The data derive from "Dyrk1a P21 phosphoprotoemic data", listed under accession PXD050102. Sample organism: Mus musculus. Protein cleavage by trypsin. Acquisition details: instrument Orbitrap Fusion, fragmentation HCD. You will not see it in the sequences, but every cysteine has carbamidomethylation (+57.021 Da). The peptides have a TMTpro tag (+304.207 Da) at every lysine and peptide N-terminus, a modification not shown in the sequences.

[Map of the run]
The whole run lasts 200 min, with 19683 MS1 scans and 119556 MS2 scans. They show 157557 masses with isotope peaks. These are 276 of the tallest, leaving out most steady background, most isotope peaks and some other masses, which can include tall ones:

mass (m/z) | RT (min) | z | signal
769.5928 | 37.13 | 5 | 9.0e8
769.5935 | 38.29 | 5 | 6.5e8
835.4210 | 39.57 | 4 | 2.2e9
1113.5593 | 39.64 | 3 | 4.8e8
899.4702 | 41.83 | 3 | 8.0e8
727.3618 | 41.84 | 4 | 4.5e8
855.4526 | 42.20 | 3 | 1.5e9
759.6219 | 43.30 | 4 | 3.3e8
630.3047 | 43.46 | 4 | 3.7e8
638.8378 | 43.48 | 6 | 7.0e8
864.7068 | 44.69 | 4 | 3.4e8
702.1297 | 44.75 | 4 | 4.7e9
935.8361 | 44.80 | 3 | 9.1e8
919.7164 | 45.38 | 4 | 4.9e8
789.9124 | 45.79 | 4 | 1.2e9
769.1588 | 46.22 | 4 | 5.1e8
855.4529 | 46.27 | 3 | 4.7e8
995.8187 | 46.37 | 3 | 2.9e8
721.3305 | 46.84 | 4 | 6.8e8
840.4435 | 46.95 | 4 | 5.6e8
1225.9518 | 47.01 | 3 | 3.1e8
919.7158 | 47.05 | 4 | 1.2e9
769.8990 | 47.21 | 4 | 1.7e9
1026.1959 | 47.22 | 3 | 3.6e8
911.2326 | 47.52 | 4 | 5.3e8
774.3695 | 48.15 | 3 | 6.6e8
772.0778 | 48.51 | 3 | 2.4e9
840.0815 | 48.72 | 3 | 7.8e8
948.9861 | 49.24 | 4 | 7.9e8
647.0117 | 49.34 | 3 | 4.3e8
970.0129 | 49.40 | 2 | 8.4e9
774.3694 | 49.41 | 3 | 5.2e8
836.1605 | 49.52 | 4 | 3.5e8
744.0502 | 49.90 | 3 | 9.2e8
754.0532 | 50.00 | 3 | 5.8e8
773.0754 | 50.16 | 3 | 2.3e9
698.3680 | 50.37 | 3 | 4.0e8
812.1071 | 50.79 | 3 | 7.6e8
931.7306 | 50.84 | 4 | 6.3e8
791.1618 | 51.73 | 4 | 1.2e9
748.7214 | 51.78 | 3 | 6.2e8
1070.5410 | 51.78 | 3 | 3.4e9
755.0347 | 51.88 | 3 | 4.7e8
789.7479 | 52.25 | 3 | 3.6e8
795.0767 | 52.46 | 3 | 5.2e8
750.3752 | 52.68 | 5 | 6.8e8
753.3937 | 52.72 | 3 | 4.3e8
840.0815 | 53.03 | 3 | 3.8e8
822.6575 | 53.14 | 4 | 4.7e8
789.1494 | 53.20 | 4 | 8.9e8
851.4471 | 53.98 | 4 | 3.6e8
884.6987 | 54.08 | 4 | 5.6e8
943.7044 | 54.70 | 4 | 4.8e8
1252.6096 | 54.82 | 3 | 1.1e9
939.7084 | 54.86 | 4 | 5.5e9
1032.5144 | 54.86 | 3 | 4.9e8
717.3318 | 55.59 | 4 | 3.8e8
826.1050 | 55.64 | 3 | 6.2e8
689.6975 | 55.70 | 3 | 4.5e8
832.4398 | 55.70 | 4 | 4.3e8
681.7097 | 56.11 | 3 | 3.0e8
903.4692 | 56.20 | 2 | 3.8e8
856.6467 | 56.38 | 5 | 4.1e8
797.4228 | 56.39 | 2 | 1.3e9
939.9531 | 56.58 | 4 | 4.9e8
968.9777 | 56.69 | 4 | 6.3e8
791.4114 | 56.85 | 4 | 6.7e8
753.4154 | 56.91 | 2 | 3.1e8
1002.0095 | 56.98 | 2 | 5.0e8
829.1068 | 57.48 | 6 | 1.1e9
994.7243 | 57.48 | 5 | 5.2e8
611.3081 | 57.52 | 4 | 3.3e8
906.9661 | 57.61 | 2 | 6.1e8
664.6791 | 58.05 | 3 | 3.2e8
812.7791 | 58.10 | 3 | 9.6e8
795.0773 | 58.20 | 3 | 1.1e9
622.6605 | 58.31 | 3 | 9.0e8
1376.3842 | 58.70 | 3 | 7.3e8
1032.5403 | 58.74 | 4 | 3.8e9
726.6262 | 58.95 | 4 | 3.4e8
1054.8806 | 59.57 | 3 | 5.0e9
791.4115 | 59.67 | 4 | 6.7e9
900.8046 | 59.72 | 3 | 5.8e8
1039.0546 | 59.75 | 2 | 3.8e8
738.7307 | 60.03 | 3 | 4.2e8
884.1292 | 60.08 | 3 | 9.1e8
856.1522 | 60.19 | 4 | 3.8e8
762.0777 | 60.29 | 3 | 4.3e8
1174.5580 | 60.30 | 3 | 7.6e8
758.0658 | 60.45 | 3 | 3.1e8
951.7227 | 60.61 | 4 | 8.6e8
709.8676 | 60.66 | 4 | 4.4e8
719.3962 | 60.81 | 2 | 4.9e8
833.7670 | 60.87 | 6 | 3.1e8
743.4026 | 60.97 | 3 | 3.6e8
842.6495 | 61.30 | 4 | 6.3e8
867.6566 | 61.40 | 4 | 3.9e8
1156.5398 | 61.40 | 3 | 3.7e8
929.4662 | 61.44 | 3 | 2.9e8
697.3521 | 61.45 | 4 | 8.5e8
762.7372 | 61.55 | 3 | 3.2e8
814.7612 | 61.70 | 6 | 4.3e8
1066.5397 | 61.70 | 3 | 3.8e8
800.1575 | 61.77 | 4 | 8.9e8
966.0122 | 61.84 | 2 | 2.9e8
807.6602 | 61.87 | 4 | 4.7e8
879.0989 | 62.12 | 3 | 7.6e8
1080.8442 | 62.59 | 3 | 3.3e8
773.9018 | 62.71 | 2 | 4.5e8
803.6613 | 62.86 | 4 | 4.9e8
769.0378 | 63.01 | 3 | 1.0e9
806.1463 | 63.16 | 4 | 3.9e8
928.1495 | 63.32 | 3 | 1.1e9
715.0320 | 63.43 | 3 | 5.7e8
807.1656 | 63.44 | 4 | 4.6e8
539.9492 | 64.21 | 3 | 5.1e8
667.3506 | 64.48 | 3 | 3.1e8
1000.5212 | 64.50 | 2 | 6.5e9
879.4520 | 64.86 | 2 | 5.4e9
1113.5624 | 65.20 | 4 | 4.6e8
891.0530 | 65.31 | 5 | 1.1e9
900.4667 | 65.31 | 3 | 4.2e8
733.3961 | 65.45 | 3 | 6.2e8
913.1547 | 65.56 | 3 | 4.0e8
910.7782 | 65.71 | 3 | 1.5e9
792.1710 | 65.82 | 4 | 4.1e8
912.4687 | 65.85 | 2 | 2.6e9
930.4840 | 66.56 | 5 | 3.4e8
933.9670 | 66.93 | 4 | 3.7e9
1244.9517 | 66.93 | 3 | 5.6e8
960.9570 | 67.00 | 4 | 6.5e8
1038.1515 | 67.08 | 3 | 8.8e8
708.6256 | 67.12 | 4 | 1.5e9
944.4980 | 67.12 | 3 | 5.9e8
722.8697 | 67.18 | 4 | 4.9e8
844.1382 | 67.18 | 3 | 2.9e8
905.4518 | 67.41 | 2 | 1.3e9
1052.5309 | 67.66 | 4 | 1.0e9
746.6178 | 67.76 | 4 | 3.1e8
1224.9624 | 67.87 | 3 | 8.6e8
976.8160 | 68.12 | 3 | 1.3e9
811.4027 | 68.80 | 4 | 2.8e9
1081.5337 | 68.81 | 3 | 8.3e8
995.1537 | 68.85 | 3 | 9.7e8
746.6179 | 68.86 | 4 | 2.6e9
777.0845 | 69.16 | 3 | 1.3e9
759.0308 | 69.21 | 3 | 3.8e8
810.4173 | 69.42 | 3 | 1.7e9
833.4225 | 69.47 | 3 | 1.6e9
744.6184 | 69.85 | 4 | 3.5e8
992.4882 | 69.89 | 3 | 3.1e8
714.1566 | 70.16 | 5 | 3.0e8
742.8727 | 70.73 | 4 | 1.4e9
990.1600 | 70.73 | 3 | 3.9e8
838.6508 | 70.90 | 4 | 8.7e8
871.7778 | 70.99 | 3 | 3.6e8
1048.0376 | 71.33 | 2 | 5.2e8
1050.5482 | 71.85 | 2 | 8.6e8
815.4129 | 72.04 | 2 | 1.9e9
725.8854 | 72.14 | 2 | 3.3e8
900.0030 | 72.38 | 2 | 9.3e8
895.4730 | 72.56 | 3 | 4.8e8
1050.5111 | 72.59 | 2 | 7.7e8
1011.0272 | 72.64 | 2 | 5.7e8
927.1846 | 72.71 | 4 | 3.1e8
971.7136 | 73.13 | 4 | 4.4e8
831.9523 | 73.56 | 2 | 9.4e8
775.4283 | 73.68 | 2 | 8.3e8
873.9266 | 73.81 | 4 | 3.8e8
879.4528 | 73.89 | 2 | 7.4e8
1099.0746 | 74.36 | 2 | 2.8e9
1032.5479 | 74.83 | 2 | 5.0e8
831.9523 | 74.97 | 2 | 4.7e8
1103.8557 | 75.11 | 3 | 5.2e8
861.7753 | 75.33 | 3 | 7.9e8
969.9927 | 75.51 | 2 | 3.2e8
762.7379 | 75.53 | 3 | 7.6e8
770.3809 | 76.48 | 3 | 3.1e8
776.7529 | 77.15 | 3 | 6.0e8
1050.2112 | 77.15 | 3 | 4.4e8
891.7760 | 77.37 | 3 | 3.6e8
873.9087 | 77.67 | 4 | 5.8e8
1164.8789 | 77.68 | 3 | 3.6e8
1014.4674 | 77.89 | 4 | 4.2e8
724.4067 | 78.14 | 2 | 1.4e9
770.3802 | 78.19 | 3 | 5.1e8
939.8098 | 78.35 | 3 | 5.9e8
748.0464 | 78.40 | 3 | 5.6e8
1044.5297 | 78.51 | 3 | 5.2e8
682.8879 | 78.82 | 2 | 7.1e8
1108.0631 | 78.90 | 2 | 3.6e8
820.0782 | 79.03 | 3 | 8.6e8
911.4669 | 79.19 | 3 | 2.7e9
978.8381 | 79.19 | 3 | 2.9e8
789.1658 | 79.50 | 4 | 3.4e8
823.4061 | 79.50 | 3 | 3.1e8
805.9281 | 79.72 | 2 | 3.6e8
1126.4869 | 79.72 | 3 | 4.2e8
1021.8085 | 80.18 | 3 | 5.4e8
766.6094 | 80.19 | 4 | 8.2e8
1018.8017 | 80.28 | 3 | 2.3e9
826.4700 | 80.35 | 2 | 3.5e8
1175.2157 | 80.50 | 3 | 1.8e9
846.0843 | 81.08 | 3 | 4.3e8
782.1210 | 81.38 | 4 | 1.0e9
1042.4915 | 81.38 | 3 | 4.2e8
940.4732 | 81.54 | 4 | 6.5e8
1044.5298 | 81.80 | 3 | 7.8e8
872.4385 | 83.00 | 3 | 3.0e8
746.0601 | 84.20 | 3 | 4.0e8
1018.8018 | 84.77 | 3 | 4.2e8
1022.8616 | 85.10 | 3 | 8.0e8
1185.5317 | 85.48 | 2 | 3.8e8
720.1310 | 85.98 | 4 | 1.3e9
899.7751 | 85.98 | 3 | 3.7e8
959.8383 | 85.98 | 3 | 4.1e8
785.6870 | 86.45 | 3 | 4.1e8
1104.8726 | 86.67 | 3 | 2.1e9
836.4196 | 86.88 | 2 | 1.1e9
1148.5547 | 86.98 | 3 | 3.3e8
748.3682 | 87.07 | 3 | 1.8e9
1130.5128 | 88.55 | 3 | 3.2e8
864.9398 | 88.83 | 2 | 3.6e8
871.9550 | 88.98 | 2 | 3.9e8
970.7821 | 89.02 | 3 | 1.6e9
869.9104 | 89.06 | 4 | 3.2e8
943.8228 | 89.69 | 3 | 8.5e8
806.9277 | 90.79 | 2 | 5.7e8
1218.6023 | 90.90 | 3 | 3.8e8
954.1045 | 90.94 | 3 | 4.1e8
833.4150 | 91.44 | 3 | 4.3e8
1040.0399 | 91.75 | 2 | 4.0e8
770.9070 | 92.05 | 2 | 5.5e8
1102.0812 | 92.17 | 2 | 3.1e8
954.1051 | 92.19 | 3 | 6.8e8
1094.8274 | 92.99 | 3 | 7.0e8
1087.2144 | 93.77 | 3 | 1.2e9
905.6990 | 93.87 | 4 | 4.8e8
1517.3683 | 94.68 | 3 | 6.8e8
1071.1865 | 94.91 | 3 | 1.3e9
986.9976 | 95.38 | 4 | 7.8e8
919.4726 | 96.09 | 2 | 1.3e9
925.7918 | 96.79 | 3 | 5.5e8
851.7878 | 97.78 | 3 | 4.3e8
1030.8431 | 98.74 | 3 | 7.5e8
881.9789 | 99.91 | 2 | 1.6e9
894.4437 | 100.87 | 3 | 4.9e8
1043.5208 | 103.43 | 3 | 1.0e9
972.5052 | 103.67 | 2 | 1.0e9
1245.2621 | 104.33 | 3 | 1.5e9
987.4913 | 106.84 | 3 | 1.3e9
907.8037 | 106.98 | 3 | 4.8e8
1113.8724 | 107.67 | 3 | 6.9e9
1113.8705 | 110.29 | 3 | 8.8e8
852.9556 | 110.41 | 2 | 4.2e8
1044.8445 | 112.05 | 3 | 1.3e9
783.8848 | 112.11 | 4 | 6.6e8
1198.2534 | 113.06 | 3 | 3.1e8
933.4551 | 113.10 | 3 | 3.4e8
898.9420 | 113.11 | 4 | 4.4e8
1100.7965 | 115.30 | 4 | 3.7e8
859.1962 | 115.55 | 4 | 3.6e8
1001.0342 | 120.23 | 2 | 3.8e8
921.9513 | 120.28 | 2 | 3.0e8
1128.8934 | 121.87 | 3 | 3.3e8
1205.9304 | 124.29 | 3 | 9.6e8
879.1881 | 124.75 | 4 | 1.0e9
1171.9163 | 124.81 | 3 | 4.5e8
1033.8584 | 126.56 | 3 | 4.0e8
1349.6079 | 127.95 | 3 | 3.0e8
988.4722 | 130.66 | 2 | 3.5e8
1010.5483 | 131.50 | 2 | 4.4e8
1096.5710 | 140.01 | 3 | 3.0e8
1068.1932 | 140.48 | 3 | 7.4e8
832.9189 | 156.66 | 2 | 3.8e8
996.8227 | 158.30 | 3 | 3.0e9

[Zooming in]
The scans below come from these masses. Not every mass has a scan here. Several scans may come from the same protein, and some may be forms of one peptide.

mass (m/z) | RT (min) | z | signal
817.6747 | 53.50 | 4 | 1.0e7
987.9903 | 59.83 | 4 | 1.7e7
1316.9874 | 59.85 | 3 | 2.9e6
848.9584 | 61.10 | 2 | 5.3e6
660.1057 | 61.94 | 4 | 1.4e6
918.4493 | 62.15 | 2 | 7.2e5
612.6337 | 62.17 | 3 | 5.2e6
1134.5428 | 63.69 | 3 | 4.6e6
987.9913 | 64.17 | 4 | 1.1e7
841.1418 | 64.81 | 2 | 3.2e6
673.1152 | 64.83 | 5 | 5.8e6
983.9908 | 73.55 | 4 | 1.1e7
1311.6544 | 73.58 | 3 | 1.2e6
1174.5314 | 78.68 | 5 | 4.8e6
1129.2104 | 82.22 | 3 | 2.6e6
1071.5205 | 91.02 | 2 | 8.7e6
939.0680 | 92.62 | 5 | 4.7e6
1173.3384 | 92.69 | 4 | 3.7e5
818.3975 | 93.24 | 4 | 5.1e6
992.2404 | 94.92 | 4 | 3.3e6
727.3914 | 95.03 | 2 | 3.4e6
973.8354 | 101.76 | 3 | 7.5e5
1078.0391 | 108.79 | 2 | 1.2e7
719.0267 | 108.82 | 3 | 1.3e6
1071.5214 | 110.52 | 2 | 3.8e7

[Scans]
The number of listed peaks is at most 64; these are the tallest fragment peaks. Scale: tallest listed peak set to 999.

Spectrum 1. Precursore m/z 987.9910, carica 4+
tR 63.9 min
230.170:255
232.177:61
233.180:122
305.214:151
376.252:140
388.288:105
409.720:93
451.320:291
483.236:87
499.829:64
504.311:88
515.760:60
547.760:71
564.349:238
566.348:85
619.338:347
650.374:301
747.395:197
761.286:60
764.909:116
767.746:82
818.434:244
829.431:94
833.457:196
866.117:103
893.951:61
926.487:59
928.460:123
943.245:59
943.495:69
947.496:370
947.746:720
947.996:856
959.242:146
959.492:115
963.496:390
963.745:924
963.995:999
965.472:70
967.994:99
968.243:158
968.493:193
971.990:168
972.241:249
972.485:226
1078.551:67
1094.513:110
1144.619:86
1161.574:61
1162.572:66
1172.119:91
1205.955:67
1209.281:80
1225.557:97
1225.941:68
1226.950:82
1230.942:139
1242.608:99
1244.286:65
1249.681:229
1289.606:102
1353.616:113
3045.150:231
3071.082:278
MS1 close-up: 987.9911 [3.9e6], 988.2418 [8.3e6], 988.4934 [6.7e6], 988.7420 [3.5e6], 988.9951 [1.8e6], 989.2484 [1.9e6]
Explained peaks: 963.995 = precursor-H3PO4++++ 13C2 | 963.745 = precursor-H3PO4++++ 13C | 963.496 = precursor-H3PO4++++ | 619.338 = b3 | 650.374 = y6++ | 451.320 = y1 | 972.241 = precursor-CH4SO++++ 13C | 818.434 = b6 | 564.349 = y4++ | 1249.681 = y15-H3PO4++ | 972.485 = precursor-CH4SO++++ 13C2 | 747.395 = b5 | 971.990 = precursor-CH4SO++++ | 305.214 = whole tag | 376.252 = b1 | 928.460 = y12-H3PO4++ | 764.909 = y9++ | 1353.616 = b10 | 1094.513 = b8 | 866.117 = y15+++ | 1289.606 = b10-CH4SO | 1225.557 = b9 | 829.431 = y10++ | 504.311 = b2 | 1144.619 = y13-H3PO4++ | 566.348 = y2 | 965.472 = b7 | 499.829 = y3++ | 893.951 = y11++
Best hit: AQDGAAM(ox)EMQPLKS(ph)EEGGDGDEKDK [99%]

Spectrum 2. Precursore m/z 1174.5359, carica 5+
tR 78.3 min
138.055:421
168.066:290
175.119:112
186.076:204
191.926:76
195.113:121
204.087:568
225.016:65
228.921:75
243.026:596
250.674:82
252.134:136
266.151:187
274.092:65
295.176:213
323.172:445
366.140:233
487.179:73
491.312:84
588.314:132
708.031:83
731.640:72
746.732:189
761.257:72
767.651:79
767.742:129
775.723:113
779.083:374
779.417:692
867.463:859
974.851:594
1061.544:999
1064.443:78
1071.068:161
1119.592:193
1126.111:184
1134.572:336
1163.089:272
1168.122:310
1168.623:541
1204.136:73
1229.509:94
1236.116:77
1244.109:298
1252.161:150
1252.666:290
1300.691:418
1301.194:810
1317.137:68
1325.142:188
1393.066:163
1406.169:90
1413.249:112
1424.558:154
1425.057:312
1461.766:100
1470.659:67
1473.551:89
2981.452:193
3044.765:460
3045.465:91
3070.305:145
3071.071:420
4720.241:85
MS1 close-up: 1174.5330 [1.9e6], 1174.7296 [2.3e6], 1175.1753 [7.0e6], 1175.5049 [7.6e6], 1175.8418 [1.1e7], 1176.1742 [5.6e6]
Explained peaks: none
Best hit: unknown

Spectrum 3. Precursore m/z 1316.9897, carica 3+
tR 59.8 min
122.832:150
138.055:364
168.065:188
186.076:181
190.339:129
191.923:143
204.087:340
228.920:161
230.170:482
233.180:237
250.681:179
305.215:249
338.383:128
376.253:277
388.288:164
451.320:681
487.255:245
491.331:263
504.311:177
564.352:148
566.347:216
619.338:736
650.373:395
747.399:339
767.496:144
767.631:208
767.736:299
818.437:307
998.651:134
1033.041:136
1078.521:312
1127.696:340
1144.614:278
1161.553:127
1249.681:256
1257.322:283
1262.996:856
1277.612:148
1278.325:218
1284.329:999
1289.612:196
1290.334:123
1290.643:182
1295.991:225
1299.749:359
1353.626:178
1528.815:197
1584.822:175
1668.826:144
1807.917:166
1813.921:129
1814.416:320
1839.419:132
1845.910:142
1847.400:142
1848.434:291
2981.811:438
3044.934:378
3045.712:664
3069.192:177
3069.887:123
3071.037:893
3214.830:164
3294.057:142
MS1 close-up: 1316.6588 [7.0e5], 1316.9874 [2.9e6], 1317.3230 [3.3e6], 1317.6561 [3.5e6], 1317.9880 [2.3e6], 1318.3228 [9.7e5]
The same neutral mass as scan 1, at another charge, but 4 min earlier. A modification may sit on another residue here, which would move the fragments between the two sites. Recurring here: that scan's b3, b5, b6, b10, y1, y2, y4++ and y6++.
Explained peaks: 1284.329 = precursor-H3PO4+++ | 619.338 = b3 | 451.320 = y1 | 650.373 = y6++ | 1299.749 = y6 | 1127.696 = y4 | 747.399 = b5 | 1078.521 = b8 | 818.437 = b6 | 1144.614 = y13-H3PO4++ | 376.253 = b1 | 1249.681 = y15-H3PO4++ | 305.215 = whole tag | 566.347 = y2 | 1528.815 = y9 | 1289.612 = b10-CH4SO | 1353.626 = b10 | 504.311 = b2 | 564.352 = y4++ | 1033.041 = b14-H3PO4++ | 998.651 = y3 | 1161.553 = b9-CH4SO
Best hit: AQDGAAMEM(ox)QPLKS(ph)EEGGDGDEKDK [95%]

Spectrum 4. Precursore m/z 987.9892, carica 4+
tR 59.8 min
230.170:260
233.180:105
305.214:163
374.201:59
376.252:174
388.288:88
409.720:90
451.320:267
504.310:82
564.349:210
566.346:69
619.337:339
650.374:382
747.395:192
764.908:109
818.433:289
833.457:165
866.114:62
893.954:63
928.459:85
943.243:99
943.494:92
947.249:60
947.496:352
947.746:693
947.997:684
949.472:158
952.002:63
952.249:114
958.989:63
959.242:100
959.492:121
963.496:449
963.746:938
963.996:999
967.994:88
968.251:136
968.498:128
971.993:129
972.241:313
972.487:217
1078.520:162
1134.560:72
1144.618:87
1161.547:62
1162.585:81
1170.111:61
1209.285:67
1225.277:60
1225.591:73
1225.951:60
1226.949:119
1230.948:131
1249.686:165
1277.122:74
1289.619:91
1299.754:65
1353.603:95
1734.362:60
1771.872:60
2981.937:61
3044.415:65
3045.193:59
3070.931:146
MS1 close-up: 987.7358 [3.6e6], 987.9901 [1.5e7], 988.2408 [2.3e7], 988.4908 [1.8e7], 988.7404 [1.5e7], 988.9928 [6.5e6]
Same precursor as scan 1, but 4 min earlier. A modification may sit on another residue here, which would move the fragments between the two sites. Recurring here: that scan's b10, y1, y2, y4++, y6++, y9++, y11++ and y15+++.
Explained peaks: 963.996 = precursor-H3PO4++++ 13C2 | 963.746 = precursor-H3PO4++++ 13C | 963.496 = precursor-H3PO4++++ | 650.374 = y6++ | 619.337 = b3 | 972.241 = precursor-CH4SO++++ 13C | 818.433 = b6 | 451.320 = y1 | 972.487 = precursor-CH4SO++++ 13C2 | 564.349 = y4++ | 747.395 = b5 | 376.252 = b1 | 1249.686 = y15-H3PO4++ | 305.214 = whole tag | 1078.520 = b8 | 949.472 = b7 | 971.993 = precursor-CH4SO++++ | 764.908 = y9++ | 1353.603 = b10 | 1289.619 = b10-CH4SO | 1144.618 = y13-H3PO4++ | 928.459 = y12-H3PO4++ | 504.310 = b2 | 566.346 = y2 | 893.954 = y11++ | 1161.547 = b9-CH4SO | 866.114 = y15+++
Best hit: AQDGAAMEM(ox)QPLKS(ph)EEGGDGDEKDK [99%]

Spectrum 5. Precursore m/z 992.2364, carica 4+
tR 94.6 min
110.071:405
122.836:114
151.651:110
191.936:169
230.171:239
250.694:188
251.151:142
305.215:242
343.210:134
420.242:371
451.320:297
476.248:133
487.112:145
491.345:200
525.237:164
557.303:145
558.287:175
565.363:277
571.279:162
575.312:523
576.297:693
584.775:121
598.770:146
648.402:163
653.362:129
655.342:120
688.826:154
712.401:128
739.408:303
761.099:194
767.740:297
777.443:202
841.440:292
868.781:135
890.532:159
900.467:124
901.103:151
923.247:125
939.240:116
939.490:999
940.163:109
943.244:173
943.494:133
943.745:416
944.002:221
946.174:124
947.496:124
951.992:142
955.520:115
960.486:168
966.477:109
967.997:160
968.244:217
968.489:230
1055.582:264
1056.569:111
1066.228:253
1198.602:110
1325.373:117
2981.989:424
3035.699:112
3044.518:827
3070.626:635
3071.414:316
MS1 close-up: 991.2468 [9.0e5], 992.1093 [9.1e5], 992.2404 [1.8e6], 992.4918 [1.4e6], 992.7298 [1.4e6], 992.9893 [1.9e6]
Explained peaks: 575.312 = b3-H3PO4 | 110.071 = imm H | 451.320 = y1 | 841.440 = y4 | 565.363 = y2 | 1055.582 = y6 | 305.215 = whole tag | 777.443 = y4-CH4SO | 648.402 = y3-CH4SO | 890.532 = y5-CH4SO | 653.362 = y8++ | 712.401 = y3
Best hit: NSS(ph)PPPS(ph)PNKNNNAVDSGIHLTIEM(ox)NK at M+2 [55%]; NSSPPPS(ph)PNKNNNAVDS(ph)GIHLTIEM(ox)NK at M+2 [10%]; NSS(ph)PPPSPNKNNNAVDS(ph)GIHLTIEM(ox)NK at M+2 [10%]; NS(ph)SPPPS(ph)PNKNNNAVDSGIHLTIEM(ox)NK at M+2 [10%]

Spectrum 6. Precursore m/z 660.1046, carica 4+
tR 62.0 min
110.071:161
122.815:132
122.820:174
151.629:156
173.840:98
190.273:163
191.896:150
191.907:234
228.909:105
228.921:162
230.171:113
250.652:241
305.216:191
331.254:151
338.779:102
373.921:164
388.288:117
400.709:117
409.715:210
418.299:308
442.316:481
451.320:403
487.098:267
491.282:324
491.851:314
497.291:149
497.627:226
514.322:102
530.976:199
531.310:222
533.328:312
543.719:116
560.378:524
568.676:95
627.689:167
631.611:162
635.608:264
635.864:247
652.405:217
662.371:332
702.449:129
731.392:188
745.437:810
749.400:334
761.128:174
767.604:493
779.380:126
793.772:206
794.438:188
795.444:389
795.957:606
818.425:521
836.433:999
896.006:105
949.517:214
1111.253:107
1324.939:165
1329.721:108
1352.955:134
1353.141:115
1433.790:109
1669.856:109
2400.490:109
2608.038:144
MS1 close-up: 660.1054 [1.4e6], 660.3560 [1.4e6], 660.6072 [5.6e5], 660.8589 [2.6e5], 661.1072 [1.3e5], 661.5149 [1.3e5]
Explained peaks: 836.433 = b5 | 745.437 = y8-H3PO4++ | 795.957 = y9-H3PO4++ | 560.378 = y4++ | 818.425 = b5-H2O | 442.316 = y2++ | 451.320 = y1 | 749.400 = b4 | 662.371 = b3 | 491.851 = y3++ | 533.328 = b2 | 418.299 = b1 | 635.608 = precursor-H3PO4++++ | 635.864 = precursor-H3PO4++++ 13C | 652.405 = y6-H3PO4++ | 949.517 = b6 | 305.216 = whole tag | 731.392 = b4-H2O | 373.921 = y4+++ | 110.071 = imm H | 779.380 = b12-H3PO4++
Best hit: IDESSLTGES(ph)DHVKK [99%]

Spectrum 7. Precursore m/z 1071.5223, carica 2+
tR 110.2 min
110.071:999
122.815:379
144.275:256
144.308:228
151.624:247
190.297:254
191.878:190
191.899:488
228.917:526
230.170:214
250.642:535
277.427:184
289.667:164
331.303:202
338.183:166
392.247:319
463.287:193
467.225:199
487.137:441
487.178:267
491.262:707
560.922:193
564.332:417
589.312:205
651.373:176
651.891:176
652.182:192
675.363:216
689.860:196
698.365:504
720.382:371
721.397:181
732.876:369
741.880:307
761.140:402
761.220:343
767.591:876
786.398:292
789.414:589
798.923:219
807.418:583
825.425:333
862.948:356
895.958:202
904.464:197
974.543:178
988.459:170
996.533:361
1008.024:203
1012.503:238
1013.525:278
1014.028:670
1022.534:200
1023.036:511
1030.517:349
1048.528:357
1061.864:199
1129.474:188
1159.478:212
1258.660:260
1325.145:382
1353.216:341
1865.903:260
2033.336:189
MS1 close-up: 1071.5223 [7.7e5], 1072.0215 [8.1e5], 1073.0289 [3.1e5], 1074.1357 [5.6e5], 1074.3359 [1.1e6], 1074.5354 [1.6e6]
Explained peaks: 110.071 = imm H | 807.418 = b6-H2O | 698.365 = b12-H3PO4++ | 564.332 = b3 | 720.382 = b5-H2O | 996.533 = y9 | 1048.528 = b9-H3PO4 | 862.948 = b15-H3PO4++ | 825.425 = b6 | 392.247 = b1 | 741.880 = b13-H3PO4++ | 786.398 = y7 | 1258.660 = b11-H3PO4 | 1022.534 = precursor-H3PO4++ | 467.225 = int. HSLE | 904.464 = b7-H2O | 463.287 = b2 | 651.373 = b4 | 338.183 = int. LHS
Best hit: SATSSSPGS(ph)PLHSLETSL [60%]; SATSSSPGS(ph)PIHSLETSL [35%]

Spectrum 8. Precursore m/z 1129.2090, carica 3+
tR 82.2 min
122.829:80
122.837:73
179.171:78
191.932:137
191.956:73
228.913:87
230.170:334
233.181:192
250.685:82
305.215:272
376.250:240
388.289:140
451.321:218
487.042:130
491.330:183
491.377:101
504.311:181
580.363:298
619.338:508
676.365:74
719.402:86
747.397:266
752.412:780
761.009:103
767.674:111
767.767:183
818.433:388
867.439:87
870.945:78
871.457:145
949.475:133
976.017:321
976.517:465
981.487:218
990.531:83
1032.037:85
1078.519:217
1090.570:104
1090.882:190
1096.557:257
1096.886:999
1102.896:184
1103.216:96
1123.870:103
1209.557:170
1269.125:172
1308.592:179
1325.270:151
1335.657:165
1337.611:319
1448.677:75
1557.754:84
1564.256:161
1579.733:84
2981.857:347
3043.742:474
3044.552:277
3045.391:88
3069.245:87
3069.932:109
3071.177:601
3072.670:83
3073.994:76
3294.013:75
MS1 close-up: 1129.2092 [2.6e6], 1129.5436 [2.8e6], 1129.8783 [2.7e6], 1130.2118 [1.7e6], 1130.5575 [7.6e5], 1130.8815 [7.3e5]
Against scan 4, this peptide measures about 563.32 Da lighter. Recurring here: scan 4's b1, b2, b3, b5, b6, b7, b8 and y1.
Explained peaks: 752.412 = y4 | 619.338 = b3 | 976.517 = y13-H3PO4++ 13C | 818.433 = b6 | 976.017 = y13-H3PO4++ | 1337.611 = b10 | 580.363 = y2 | 305.215 = whole tag | 747.397 = b5 | 1096.557 = precursor-H3PO4+++ | 376.250 = b1 | 451.321 = y1 | 981.487 = y7 | 1078.519 = b8 | 504.311 = b2 | 1308.592 = y10-H3PO4 | 1209.557 = b9 | 949.475 = b7 | 867.439 = y5 | 719.402 = a5 | 990.531 = b13++ | 870.945 = y11-H3PO4++ | 676.365 = b4
Best hit: AQDGAAMEMQPLKS(ph)EEGGDGDEK [99%]

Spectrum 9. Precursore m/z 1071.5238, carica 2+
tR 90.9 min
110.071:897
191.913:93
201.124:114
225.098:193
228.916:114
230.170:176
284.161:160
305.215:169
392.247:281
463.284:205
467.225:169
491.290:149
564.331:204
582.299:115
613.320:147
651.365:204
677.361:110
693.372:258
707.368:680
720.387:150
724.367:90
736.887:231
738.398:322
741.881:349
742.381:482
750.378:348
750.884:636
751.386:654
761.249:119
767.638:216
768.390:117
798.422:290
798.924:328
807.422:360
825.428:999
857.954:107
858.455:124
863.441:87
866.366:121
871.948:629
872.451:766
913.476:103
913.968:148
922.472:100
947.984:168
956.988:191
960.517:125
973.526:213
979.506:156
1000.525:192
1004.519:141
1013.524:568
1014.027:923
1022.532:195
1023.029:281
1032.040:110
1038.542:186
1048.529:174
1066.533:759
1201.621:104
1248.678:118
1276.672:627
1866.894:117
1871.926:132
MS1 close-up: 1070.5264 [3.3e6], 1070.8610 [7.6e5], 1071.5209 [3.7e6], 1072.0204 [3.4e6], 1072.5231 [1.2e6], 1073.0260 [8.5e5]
Explained peaks: 825.428 = b6 | 110.071 = imm H | 1066.533 = b9 | 707.368 = b12++ | 1276.672 = b11 | 742.381 = b13-H3PO4++ 13C | 807.422 = b6-H2O | 741.881 = b13-H3PO4++ | 798.924 = b14-H3PO4++ 13C | 738.398 = b5 | 798.422 = b14-H3PO4++ | 1023.029 = precursor-H3PO4++ 13C | 392.247 = b1 | 463.284 = b2 | 564.331 = b3 | 651.365 = b4 | 1022.532 = precursor-H3PO4++ | 956.988 = b17-H3PO4++ | 1038.542 = a9 | 1048.529 = b9-H2O | 305.215 = whole tag | 979.506 = b8 | 720.387 = b5-H2O | 866.366 = y7 | 1248.678 = a11 | 768.390 = y7-H3PO4 | 201.124 = y2-H2O | 922.472 = b7
Best hit: SATSSSPGSPLHS(ph)LETSL [55%]; SATSSSPGSPIHS(ph)LETSL [30%]; SATSSSPGSPIHSLET(ph)SL [10%]

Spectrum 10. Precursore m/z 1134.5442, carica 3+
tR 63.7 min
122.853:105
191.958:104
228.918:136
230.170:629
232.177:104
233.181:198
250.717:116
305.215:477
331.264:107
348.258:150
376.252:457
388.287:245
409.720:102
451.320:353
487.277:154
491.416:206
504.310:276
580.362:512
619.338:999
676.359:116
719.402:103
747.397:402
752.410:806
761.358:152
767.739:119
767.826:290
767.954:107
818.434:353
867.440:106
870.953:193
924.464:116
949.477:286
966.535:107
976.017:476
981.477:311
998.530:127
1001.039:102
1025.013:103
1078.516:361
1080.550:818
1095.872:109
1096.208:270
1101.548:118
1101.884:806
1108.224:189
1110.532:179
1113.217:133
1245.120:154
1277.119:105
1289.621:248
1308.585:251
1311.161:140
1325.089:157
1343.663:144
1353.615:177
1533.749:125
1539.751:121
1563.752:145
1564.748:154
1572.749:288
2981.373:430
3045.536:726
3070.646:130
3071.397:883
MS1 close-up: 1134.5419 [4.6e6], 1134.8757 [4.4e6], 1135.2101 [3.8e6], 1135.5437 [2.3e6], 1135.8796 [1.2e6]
Against scan 8, the neutral mass is about 16.01 Da heavier. Shared peaks include scan 8's b6, b7, b8, y1, y2, y4, y5 and y7. Moved by the same mass, divided by the ion's charge: scan 8's b10 to 1353.615, b13++ to 998.530.
Explained peaks: 619.338 = b3 | 752.410 = y4 | 1101.884 = precursor-H3PO4+++ | 580.362 = y2 | 305.215 = whole tag | 976.017 = y13-H3PO4++ | 376.252 = b1 | 747.397 = b5 | 1078.516 = b8 | 451.320 = y1 | 818.434 = b6 | 981.477 = y7 | 949.477 = b7 | 504.310 = b2 | 1308.585 = y10-H3PO4 | 1289.621 = b10-CH4SO | 870.953 = y11-H3PO4++ | 1110.532 = y8 | 1353.615 = b10 | 1564.748 = b12 13C | 348.258 = a1 | 1563.752 = b12 | 998.530 = b13++ | 924.464 = y6 | 676.359 = b4 | 867.440 = y5 | 719.402 = a5 | 1025.013 = y13++
Best hit: AQDGAAMEM(ox)QPLKS(ph)EEGGDGDEK [99%]

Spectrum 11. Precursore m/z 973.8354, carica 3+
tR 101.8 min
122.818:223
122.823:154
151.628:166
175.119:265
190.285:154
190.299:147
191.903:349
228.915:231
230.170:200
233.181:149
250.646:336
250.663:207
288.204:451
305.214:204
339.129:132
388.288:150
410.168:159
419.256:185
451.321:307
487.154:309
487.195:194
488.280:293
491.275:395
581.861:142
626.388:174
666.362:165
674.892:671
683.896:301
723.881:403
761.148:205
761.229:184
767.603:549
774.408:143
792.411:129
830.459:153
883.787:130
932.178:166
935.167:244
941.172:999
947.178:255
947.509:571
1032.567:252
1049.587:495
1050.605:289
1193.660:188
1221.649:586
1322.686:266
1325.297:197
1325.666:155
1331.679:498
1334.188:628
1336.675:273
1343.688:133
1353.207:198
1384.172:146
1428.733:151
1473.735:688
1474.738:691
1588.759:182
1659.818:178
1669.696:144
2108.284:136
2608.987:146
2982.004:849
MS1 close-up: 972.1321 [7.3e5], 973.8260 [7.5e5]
Explained peaks: 941.172 = precursor-H3PO4+++ | 1474.738 = y13 13C | 1473.735 = y13 | 674.892 = b7-H3PO4++ | 1221.649 = y11 | 1049.587 = y9 | 288.204 = y2 | 723.881 = b7++ | 250.646 = y4-H2O++ | 488.280 = b2-H3PO4 | 1336.675 = y12 | 175.119 = y1 | 1032.567 = y9-NH3 | 305.214 = whole tag | 419.256 = b1 | 1588.759 = y14 | 1659.818 = y15 | 666.362 = b6++ | 1428.733 = b7-H2O | 581.861 = b5-H3PO4++ | 792.411 = b8++
Best hit: NS(ph)LKEAN(deam)HDGDFGITLTELR [90%]

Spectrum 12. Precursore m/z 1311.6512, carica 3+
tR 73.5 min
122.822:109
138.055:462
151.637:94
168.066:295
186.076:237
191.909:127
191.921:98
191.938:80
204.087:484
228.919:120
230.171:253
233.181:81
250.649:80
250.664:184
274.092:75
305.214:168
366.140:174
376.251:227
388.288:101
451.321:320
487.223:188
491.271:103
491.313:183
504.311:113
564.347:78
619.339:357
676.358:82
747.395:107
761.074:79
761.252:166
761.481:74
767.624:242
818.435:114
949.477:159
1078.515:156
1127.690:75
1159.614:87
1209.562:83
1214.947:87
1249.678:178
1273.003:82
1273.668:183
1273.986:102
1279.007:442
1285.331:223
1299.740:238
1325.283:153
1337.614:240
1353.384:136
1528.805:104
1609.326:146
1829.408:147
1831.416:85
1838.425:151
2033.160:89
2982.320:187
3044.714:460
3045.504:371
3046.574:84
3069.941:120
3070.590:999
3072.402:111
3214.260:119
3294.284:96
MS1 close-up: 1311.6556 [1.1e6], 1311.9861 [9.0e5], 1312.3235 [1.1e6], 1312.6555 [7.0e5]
Against scan 4, the neutral mass is about 16.00 Da lighter. Recurring here: that scan's b2, b3, b5, b6, b7, b8, y1 and y4++. Moved by the same mass: that scan's b10 to 1337.614.
Explained peaks: 1279.007 = precursor-H3PO4+++ | 619.339 = b3 | 451.321 = y1 | 1337.614 = b10 | 1299.740 = y6 | 376.251 = b1 | 491.313 = y3-NH3++ | 1249.678 = y15-H3PO4++ | 305.214 = whole tag | 949.477 = b7 | 1078.515 = b8 | 818.435 = b6 | 504.311 = b2 | 747.395 = b5 | 1528.805 = y9 | 1209.562 = b9 | 676.358 = b4 | 564.347 = y4++ | 1127.690 = y4
Best hit: AQDGAAMEMQPLKS(ph)EEGGDGDEKDK [99%]

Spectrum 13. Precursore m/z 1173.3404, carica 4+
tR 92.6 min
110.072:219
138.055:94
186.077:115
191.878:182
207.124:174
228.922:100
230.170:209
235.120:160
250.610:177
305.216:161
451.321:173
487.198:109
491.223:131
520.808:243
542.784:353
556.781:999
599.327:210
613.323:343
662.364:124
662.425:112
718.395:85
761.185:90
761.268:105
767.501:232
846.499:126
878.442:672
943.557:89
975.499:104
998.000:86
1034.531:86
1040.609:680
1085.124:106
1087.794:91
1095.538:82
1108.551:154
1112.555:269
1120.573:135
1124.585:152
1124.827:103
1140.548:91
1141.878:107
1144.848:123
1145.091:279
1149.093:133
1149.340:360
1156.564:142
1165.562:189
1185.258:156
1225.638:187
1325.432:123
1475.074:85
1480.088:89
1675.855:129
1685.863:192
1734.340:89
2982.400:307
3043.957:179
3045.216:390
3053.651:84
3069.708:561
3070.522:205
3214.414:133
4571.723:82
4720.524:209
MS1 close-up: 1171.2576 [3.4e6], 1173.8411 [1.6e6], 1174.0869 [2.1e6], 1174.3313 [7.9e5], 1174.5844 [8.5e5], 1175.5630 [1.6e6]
Explained peaks: 556.781 = b7++ | 1040.609 = y7 | 878.442 = b5 | 613.323 = b8++ | 1112.555 = b7 | 520.808 = y7++ | 110.072 = imm H | 1225.638 = b8 | 451.321 = y1 | 305.216 = whole tag | 846.499 = y5 | 662.364 = b3 | 662.425 = y3 | 975.499 = b6 | 943.557 = y6 | 998.000 = b15++ | 718.395 = b10++
Best hit: IEDSEPHIPLIDDTDAEDDAPTKRNSS(ph)PPPSPNK [70%]; IEDSEPHIPLIDDTDAEDDAPTKRNS(ph)SPPPSPNK [10%]; IEDSEPHIPLIDDTDAEDDAPT(ph)KRNSSPPPSPNK [5%]

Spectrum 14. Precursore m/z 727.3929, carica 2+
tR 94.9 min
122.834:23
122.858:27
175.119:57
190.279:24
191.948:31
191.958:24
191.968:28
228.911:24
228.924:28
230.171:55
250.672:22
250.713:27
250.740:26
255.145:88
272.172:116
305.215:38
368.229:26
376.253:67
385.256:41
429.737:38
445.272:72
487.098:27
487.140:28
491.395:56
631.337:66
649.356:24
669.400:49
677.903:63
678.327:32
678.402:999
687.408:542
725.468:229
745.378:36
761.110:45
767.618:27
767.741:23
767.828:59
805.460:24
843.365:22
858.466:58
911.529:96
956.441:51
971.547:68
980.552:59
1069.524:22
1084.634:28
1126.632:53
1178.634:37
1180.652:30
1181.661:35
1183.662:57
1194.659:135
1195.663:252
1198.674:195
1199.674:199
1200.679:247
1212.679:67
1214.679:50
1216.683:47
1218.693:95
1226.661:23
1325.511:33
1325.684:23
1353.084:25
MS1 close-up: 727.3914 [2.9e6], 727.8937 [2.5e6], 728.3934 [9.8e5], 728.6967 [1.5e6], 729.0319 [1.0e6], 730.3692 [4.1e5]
Explained peaks: 678.402 = precursor-H3PO4++ | 725.468 = y6 | 272.172 = y2 | 911.529 = y8 | 255.145 = y2-NH3 | 445.272 = b2-H3PO4 | 971.547 = b7-H3PO4 | 376.253 = b1 | 631.337 = b4-H3PO4 | 980.552 = y9-H3PO4 | 858.466 = b6-H3PO4 | 175.119 = y1 | 956.441 = b6 | 385.256 = y3 | 305.215 = whole tag | 745.378 = b5-H3PO4 | 1084.634 = b8-H3PO4 | 368.229 = y3-NH3 | 843.365 = b5 | 1069.524 = b7
Best hit: AS(ph)ADNLILPR [99%]

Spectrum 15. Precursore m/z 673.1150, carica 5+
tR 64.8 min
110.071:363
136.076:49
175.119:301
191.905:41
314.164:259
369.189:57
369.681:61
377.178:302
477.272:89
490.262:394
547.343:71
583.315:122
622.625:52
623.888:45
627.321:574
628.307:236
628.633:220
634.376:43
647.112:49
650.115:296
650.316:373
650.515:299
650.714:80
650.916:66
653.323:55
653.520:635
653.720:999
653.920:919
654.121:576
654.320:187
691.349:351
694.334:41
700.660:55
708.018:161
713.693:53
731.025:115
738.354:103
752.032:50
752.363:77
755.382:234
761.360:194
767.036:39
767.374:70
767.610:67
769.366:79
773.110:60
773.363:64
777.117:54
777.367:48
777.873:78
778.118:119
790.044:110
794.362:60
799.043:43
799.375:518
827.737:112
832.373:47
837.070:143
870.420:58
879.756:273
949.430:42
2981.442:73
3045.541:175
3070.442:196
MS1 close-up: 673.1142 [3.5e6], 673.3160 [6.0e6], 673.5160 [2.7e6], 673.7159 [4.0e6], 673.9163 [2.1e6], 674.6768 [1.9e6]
Explained peaks: 653.720 = precursor-H3PO4^5 13C | 653.920 = precursor-H3PO4^5 13C2 | 653.520 = precursor-H3PO4^5 | 654.121 = precursor-H3PO4^5 13C3 | 627.321 = y5 | 490.262 = y4 | 110.071 = imm H | 691.349 = b9++ | 377.178 = y3 | 175.119 = y1 | 314.164 = y5++ | 755.382 = y6 | 583.315 = b7++ | 738.354 = y6-NH3 | 477.272 = b5++ | 547.343 = b2 | 369.681 = y6-NH3++ | 369.189 = y6-H2O++ | 136.076 = imm Y | 634.376 = b3
Best hit: LESYRPDTDLS(ph)REDTGCNLQHISDR [55%]; LESYRPDTDLSREDT(ph)GCNLQHISDR [30%]

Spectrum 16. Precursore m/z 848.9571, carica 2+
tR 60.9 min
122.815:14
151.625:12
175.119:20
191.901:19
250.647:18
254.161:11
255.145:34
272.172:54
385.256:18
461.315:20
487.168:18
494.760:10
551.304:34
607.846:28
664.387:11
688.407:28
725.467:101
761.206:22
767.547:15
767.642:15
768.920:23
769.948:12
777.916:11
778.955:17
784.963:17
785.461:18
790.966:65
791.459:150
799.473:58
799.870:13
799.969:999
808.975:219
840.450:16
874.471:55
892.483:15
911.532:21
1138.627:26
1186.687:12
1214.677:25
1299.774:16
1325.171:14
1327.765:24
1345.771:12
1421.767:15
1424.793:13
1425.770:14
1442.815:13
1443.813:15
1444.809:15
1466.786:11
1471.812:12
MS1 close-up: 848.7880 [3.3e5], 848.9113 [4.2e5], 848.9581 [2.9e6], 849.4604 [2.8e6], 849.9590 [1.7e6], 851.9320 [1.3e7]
Relative to scan 14, this peptide measures about 243.13 Da heavier. Shared peaks include scan 14's y1, y2, y3, y6 and y8.
Explained peaks: 799.969 = precursor-H3PO4++ | 725.467 = y6 | 874.471 = b6-H3PO4 | 272.172 = y2 | 255.145 = y2-NH3 | 551.304 = b8-H3PO4++ | 607.846 = b9-H3PO4++ | 688.407 = b4-H3PO4 | 1138.627 = y11-H3PO4 | 1214.677 = b9-H3PO4 | 1327.765 = b10-H3PO4 | 911.532 = y8 | 461.315 = b1 | 175.119 = y1 | 385.256 = y3 | 840.450 = precursor-NH3++ | 664.387 = b10-H3PO4++ | 254.161 = y2-H2O | 494.760 = b7-H3PO4++
Best hit: RSAS(ph)ADNLILPR [50%]; RS(ph)ASADNLILPR [45%]

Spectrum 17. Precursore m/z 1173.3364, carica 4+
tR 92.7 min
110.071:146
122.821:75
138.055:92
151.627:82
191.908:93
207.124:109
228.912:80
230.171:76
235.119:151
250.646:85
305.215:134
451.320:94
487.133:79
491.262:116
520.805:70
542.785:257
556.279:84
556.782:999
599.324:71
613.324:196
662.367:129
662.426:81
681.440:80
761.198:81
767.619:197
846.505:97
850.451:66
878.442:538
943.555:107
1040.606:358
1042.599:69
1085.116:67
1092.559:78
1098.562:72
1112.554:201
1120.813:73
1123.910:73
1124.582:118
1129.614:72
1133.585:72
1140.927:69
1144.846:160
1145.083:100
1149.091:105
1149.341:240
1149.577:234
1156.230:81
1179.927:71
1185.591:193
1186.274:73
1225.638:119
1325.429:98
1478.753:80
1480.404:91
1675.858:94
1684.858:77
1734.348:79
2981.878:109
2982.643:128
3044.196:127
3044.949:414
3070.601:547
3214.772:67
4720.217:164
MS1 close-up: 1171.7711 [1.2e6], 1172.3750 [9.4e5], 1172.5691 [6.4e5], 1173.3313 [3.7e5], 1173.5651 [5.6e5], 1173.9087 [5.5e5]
Explained peaks: 556.782 = b7++ | 878.442 = b5 | 1040.606 = y7 | 1112.554 = b7 | 613.324 = b8++ | 110.071 = imm H | 305.215 = whole tag | 662.367 = b3 | 1225.638 = b8 | 943.555 = y6 | 846.505 = y5 | 451.320 = y1 | 520.805 = y7++ | 850.451 = a5
Best hit: IEDSEPHIPLIDDTDAEDDAPTKRNSS(ph)PPPSPNK [65%]; IEDSEPHIPLIDDT(ph)DAEDDAPTKRNSSPPPSPNK [10%]; IEDSEPHIPLIDDTDAEDDAPTKRNS(ph)SPPPSPNK [10%]; IEDSEPHIPLIDDTDAEDDAPT(ph)KRNSSPPPSPNK [5%]

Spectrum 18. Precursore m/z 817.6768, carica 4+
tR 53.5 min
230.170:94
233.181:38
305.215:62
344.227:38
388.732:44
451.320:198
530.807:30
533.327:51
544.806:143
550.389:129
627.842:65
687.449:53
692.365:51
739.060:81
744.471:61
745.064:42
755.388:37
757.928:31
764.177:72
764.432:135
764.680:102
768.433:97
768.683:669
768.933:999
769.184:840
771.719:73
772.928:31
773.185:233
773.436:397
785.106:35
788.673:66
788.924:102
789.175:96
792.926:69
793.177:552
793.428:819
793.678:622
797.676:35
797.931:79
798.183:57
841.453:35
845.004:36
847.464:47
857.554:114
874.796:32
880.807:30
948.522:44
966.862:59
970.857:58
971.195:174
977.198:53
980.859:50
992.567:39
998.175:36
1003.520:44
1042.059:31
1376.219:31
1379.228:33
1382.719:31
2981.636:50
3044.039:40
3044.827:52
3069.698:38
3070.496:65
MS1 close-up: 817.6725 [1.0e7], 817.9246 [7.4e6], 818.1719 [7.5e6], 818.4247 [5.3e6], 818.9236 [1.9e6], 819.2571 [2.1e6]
Explained peaks: 793.428 = precursor-H3PO4++++ 13C | 793.678 = precursor-H3PO4++++ 13C2 | 793.177 = precursor-H3PO4++++ | 451.320 = y1 | 544.806 = b7++ | 550.389 = y2 | 857.554 = y5 | 627.842 = b9-H3PO4++ | 305.215 = whole tag | 744.471 = y4 | 687.449 = y3 | 533.327 = b2 | 692.365 = b10-H3PO4++ | 388.732 = b4++ | 344.227 = y3++ | 845.004 = y11-H3PO4++
Best hit: VESRPTNPS(ph)EGS(ph)KTGDLGHVK [65%]; VESRPTNPS(ph)EGSKT(ph)GDLGHVK [30%]

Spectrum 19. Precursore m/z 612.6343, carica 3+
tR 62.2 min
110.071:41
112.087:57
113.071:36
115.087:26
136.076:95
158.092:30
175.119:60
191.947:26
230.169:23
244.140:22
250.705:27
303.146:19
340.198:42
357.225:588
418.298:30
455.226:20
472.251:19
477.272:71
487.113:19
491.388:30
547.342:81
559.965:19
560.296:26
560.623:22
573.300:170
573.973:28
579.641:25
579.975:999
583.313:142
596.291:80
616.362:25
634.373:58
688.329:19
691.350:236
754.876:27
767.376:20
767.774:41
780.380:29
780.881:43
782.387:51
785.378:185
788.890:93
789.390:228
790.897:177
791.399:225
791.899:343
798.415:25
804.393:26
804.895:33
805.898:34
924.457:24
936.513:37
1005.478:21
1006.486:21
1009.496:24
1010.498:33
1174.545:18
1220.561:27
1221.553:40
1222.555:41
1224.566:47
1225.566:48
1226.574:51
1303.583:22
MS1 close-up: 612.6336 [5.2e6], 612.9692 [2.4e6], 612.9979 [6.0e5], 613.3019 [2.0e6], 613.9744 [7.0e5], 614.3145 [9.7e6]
Explained peaks: 579.975 = precursor-H3PO4+++ | 357.225 = y3-H3PO4 | 691.350 = b9++ | 785.378 = y7-H3PO4 | 573.300 = y5-H3PO4 | 583.313 = b7++ | 136.076 = imm Y | 547.342 = b2 | 596.291 = y10-H3PO4++ | 477.272 = b5++ | 175.119 = y1 | 634.373 = b3 | 112.087 = imm R-NH3 | 936.513 = b5-NH3 | 158.092 = y1-NH3 | 418.298 = b1 | 616.362 = b3-H2O | 244.140 = y2-H3PO4 | 472.251 = y4-H3PO4 | 688.329 = y6-H3PO4
Best hit: LESYRPDTDLS(ph)R [99%]

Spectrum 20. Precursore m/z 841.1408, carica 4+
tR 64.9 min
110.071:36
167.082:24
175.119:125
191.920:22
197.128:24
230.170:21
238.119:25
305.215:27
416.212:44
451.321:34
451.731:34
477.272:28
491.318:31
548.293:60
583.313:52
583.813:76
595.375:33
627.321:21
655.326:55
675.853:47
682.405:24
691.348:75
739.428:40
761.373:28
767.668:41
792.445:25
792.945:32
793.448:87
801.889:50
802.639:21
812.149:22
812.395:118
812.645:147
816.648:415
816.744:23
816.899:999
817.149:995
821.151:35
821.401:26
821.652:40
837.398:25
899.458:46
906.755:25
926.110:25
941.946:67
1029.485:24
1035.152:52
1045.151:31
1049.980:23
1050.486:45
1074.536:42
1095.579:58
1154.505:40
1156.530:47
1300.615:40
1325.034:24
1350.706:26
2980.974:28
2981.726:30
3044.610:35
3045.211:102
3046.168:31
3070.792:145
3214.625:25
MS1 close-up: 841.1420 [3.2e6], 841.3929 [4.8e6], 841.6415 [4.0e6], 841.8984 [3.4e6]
Compared with scan 19, the neutral mass is about 1525.65 Da heavier. Recurring here: scan 19's b5++, b7++, b9++ and y1.
Explained peaks: 816.899 = precursor-H3PO4++++ 13C | 817.149 = precursor-H3PO4++++ 13C2 | 816.648 = precursor-H3PO4++++ | 175.119 = y1 | 691.348 = b9++ | 941.946 = y16-H3PO4++ | 583.313 = b7++ | 1050.486 = y18-H3PO4++ 13C | 1300.615 = y11 | 110.071 = imm H | 477.272 = b5++ | 305.215 = whole tag | 1049.980 = y18-H3PO4++ | 627.321 = y5
Best hit: LESYRPDTDLS(ph)REDTGCNLQHISDR [85%]

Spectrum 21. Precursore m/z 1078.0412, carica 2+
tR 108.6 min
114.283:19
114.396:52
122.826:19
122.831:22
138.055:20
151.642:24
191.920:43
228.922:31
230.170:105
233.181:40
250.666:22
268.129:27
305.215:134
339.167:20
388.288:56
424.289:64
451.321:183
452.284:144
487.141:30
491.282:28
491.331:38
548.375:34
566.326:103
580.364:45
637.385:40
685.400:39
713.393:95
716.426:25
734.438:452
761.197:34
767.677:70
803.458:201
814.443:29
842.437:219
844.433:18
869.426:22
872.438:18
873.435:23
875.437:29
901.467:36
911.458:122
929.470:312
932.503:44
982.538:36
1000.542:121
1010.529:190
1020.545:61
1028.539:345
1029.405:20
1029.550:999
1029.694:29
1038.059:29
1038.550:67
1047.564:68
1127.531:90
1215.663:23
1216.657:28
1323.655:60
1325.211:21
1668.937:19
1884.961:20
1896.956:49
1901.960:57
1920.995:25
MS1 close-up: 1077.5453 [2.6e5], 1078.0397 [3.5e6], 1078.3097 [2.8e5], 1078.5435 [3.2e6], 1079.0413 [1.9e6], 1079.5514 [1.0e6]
Explained peaks: 1029.550 = y7-H3PO4 | 734.438 = y4 | 1028.539 = b6 | 929.470 = b5 | 842.437 = b4 | 803.458 = y5-H3PO4 | 1010.529 = b6-H2O | 451.321 = y1 | 452.284 = b1 | 305.215 = whole tag | 911.458 = b5-H2O | 1000.542 = a6 | 566.326 = b2 | 713.393 = b3 | 1127.531 = y7 | 424.289 = a1 | 1323.655 = b9-H3PO4 | 580.364 = y2 | 932.503 = y6-H3PO4 | 637.385 = y3 | 685.400 = a3 | 814.443 = a4 | 1216.657 = y9-H3PO4 13C | 716.426 = y4-H2O | 1215.663 = y9-H3PO4
Best hit: FNFESVPES(ph)PGEK [99%]

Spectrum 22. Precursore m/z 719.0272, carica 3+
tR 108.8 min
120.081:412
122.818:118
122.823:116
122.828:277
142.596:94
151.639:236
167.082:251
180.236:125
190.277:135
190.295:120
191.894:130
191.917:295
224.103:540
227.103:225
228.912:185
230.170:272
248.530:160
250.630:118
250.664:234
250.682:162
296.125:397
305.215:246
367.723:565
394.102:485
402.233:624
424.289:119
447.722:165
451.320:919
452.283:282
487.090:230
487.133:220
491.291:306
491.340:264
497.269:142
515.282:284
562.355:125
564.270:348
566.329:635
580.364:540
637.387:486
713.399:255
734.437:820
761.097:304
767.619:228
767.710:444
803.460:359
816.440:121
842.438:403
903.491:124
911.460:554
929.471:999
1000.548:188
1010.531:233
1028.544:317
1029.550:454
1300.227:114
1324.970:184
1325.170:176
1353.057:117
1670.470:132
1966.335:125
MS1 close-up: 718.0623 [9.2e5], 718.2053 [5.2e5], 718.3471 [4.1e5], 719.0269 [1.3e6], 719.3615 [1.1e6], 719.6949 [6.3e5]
The same neutral mass as scan 21, in a different charge state and at about the same time. Shared peaks include that scan's b3, b4, b5, b6, y1, y2, y3 and y4.
Explained peaks: 929.471 = b5 | 451.320 = y1 | 734.437 = y4 | 566.329 = b2 | 402.233 = y5-H3PO4++ | 367.723 = y4++ | 911.460 = b5-H2O | 580.364 = y2 | 637.387 = y3 | 394.102 = int. PES(ph) | 1029.550 = y7-H3PO4 | 120.081 = imm F | 842.438 = b4 | 803.460 = y5-H3PO4 | 564.270 = y7++ | 1028.544 = b6 | 515.282 = y7-H3PO4++ | 452.283 = b1 | 713.399 = b3 | 305.215 = whole tag | 1010.531 = b6-H2O | 227.103 = int. PE | 1000.548 = a6 | 562.355 = y2-H2O | 424.289 = a1
Best hit: FNFESVPES(ph)PGEK [99%]

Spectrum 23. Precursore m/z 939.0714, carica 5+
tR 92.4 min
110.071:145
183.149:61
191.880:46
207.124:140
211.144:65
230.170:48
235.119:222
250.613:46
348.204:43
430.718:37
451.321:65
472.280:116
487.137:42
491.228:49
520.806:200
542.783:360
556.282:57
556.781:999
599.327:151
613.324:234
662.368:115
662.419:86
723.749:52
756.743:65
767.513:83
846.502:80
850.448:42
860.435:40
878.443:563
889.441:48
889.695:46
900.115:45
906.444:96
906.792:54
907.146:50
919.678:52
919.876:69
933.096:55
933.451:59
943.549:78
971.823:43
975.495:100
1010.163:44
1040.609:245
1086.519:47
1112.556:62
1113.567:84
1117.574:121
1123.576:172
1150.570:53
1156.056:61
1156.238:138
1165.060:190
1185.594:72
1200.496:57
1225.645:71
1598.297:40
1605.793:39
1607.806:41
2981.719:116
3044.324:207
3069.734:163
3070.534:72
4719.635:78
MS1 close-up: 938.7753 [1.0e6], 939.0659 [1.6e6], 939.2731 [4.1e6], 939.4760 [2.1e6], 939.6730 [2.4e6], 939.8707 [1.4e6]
Explained peaks: 556.781 = b7++ | 878.443 = b5 | 1040.609 = y7 | 613.324 = b8++ | 235.119 = int. PH | 520.806 = y7++ | 110.071 = imm H | 207.124 = int. PH-CO | 472.280 = y6++ | 662.368 = b3 | 975.495 = b6 | 662.419 = y3 | 1113.567 = b7 13C | 846.502 = y5 | 943.549 = y6 | 1225.645 = b8 | 451.321 = y1 | 211.144 = int. IP | 1112.556 = b7 | 183.149 = int. IP-CO | 348.204 = int. PHI | 850.448 = a5 | 860.435 = b5-H2O
Best hit: IEDSEPHIPLIDDTDAEDDAPTKRNSS(ph)PPPSPNK at M+1 [55%]; IEDSEPHIPLIDDTDAEDDAPTKRNS(ph)SPPPSPNK at M+1 [10%]; IEDSEPHIPLIDDT(ph)DAEDDAPTKRNSSPPPSPNK at M+1 [10%]; IEDSEPHIPLIDDTDAEDDAPT(ph)KRNSSPPPSPNK at M+1 [5%]

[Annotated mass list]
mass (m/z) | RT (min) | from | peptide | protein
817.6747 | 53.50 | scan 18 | VESRPTNPS(ph)EGS(ph)KTGDLGHVK (site uncertain) | Trappc9
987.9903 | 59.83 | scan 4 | AQDGAAMEM(ox)QPLKS(ph)EEGGDGDEKDK | Atp2b1
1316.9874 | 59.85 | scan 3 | AQDGAAMEM(ox)QPLKS(ph)EEGGDGDEKDK | Atp2b1
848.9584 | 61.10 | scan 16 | RSAS(ph)ADNLILPR (site uncertain) | Ccny
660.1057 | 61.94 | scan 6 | IDESSLTGES(ph)DHVKK | Atp2b1 (or a close relative)
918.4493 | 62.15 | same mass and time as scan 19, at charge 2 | LESYRPDTDLS(ph)R | Ccny
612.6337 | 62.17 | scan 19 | LESYRPDTDLS(ph)R | Ccny
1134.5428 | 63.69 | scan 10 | AQDGAAMEM(ox)QPLKS(ph)EEGGDGDEK | Atp2b1
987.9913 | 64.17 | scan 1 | AQDGAAM(ox)EMQPLKS(ph)EEGGDGDEKDK | Atp2b1
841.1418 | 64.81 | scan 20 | LESYRPDTDLS(ph)REDTGCNLQHISDR | Ccny
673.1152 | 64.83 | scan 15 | LESYRPDTDLS(ph)REDTGCNLQHISDR (site uncertain) | Ccny
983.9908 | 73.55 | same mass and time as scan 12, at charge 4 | AQDGAAMEMQPLKS(ph)EEGGDGDEKDK | Atp2b1
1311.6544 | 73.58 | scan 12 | AQDGAAMEMQPLKS(ph)EEGGDGDEKDK | Atp2b1
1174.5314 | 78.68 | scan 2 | unknown | -
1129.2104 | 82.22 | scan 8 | AQDGAAMEMQPLKS(ph)EEGGDGDEK | Atp2b1
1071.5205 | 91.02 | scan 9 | SATSSSPGSPLHS(ph)LETSL (site uncertain) | Atp2b1 (or a close relative)
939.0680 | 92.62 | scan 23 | IEDSEPHIPLIDDTDAEDDAPTKRNSS(ph)PPPSPNK at M+1 (site uncertain) | Atp2b1
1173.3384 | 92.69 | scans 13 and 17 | IEDSEPHIPLIDDTDAEDDAPTKRNSS(ph)PPPSPNK (site uncertain) | Atp2b1
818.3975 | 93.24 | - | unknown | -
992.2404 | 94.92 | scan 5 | NSS(ph)PPPS(ph)PNKNNNAVDSGIHLTIEM(ox)NK at M+2 (uncertain) | Atp2b1, if the peptide is right
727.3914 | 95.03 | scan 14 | AS(ph)ADNLILPR | Ccny
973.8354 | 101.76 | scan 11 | NS(ph)LKEAN(deam)HDGDFGITLTELR | Atp2b1
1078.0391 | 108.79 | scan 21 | FNFESVPES(ph)PGEK | Trappc9
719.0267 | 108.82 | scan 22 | FNFESVPES(ph)PGEK | Trappc9
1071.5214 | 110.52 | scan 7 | SATSSSPGS(ph)PLHSLETSL (I or L uncertain) | Atp2b1 (or a close relative)

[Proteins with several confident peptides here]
- Scans 1, 3, 4, 6, 7, 8, 9, 10, 11, 12, 13, 17 and 23: 6 peptides of Plasma membrane calcium-transporting ATPase 1 (Atp2b1, G5E829). These scans cover residues 16-35, 238-252, 325-349, 1152-1185 and 1203-1220 of its 1220 residues. 2 of the peptides could also come from a close relative. Scan 5 may belong here too.
- Scans 14, 15, 16, 19 and 20: 4 peptides of Cyclin-Y (Ccny, Q8BGU5). These scans cover residues 23-47 and 323-334 of its 341 residues.
- Scans 18, 21 and 22: 2 peptides of Trafficking protein particle complex subunit 9 (Trappc9, Q3U0M1). These scans cover residues 832-852 and 945-957 of its 1148 residues.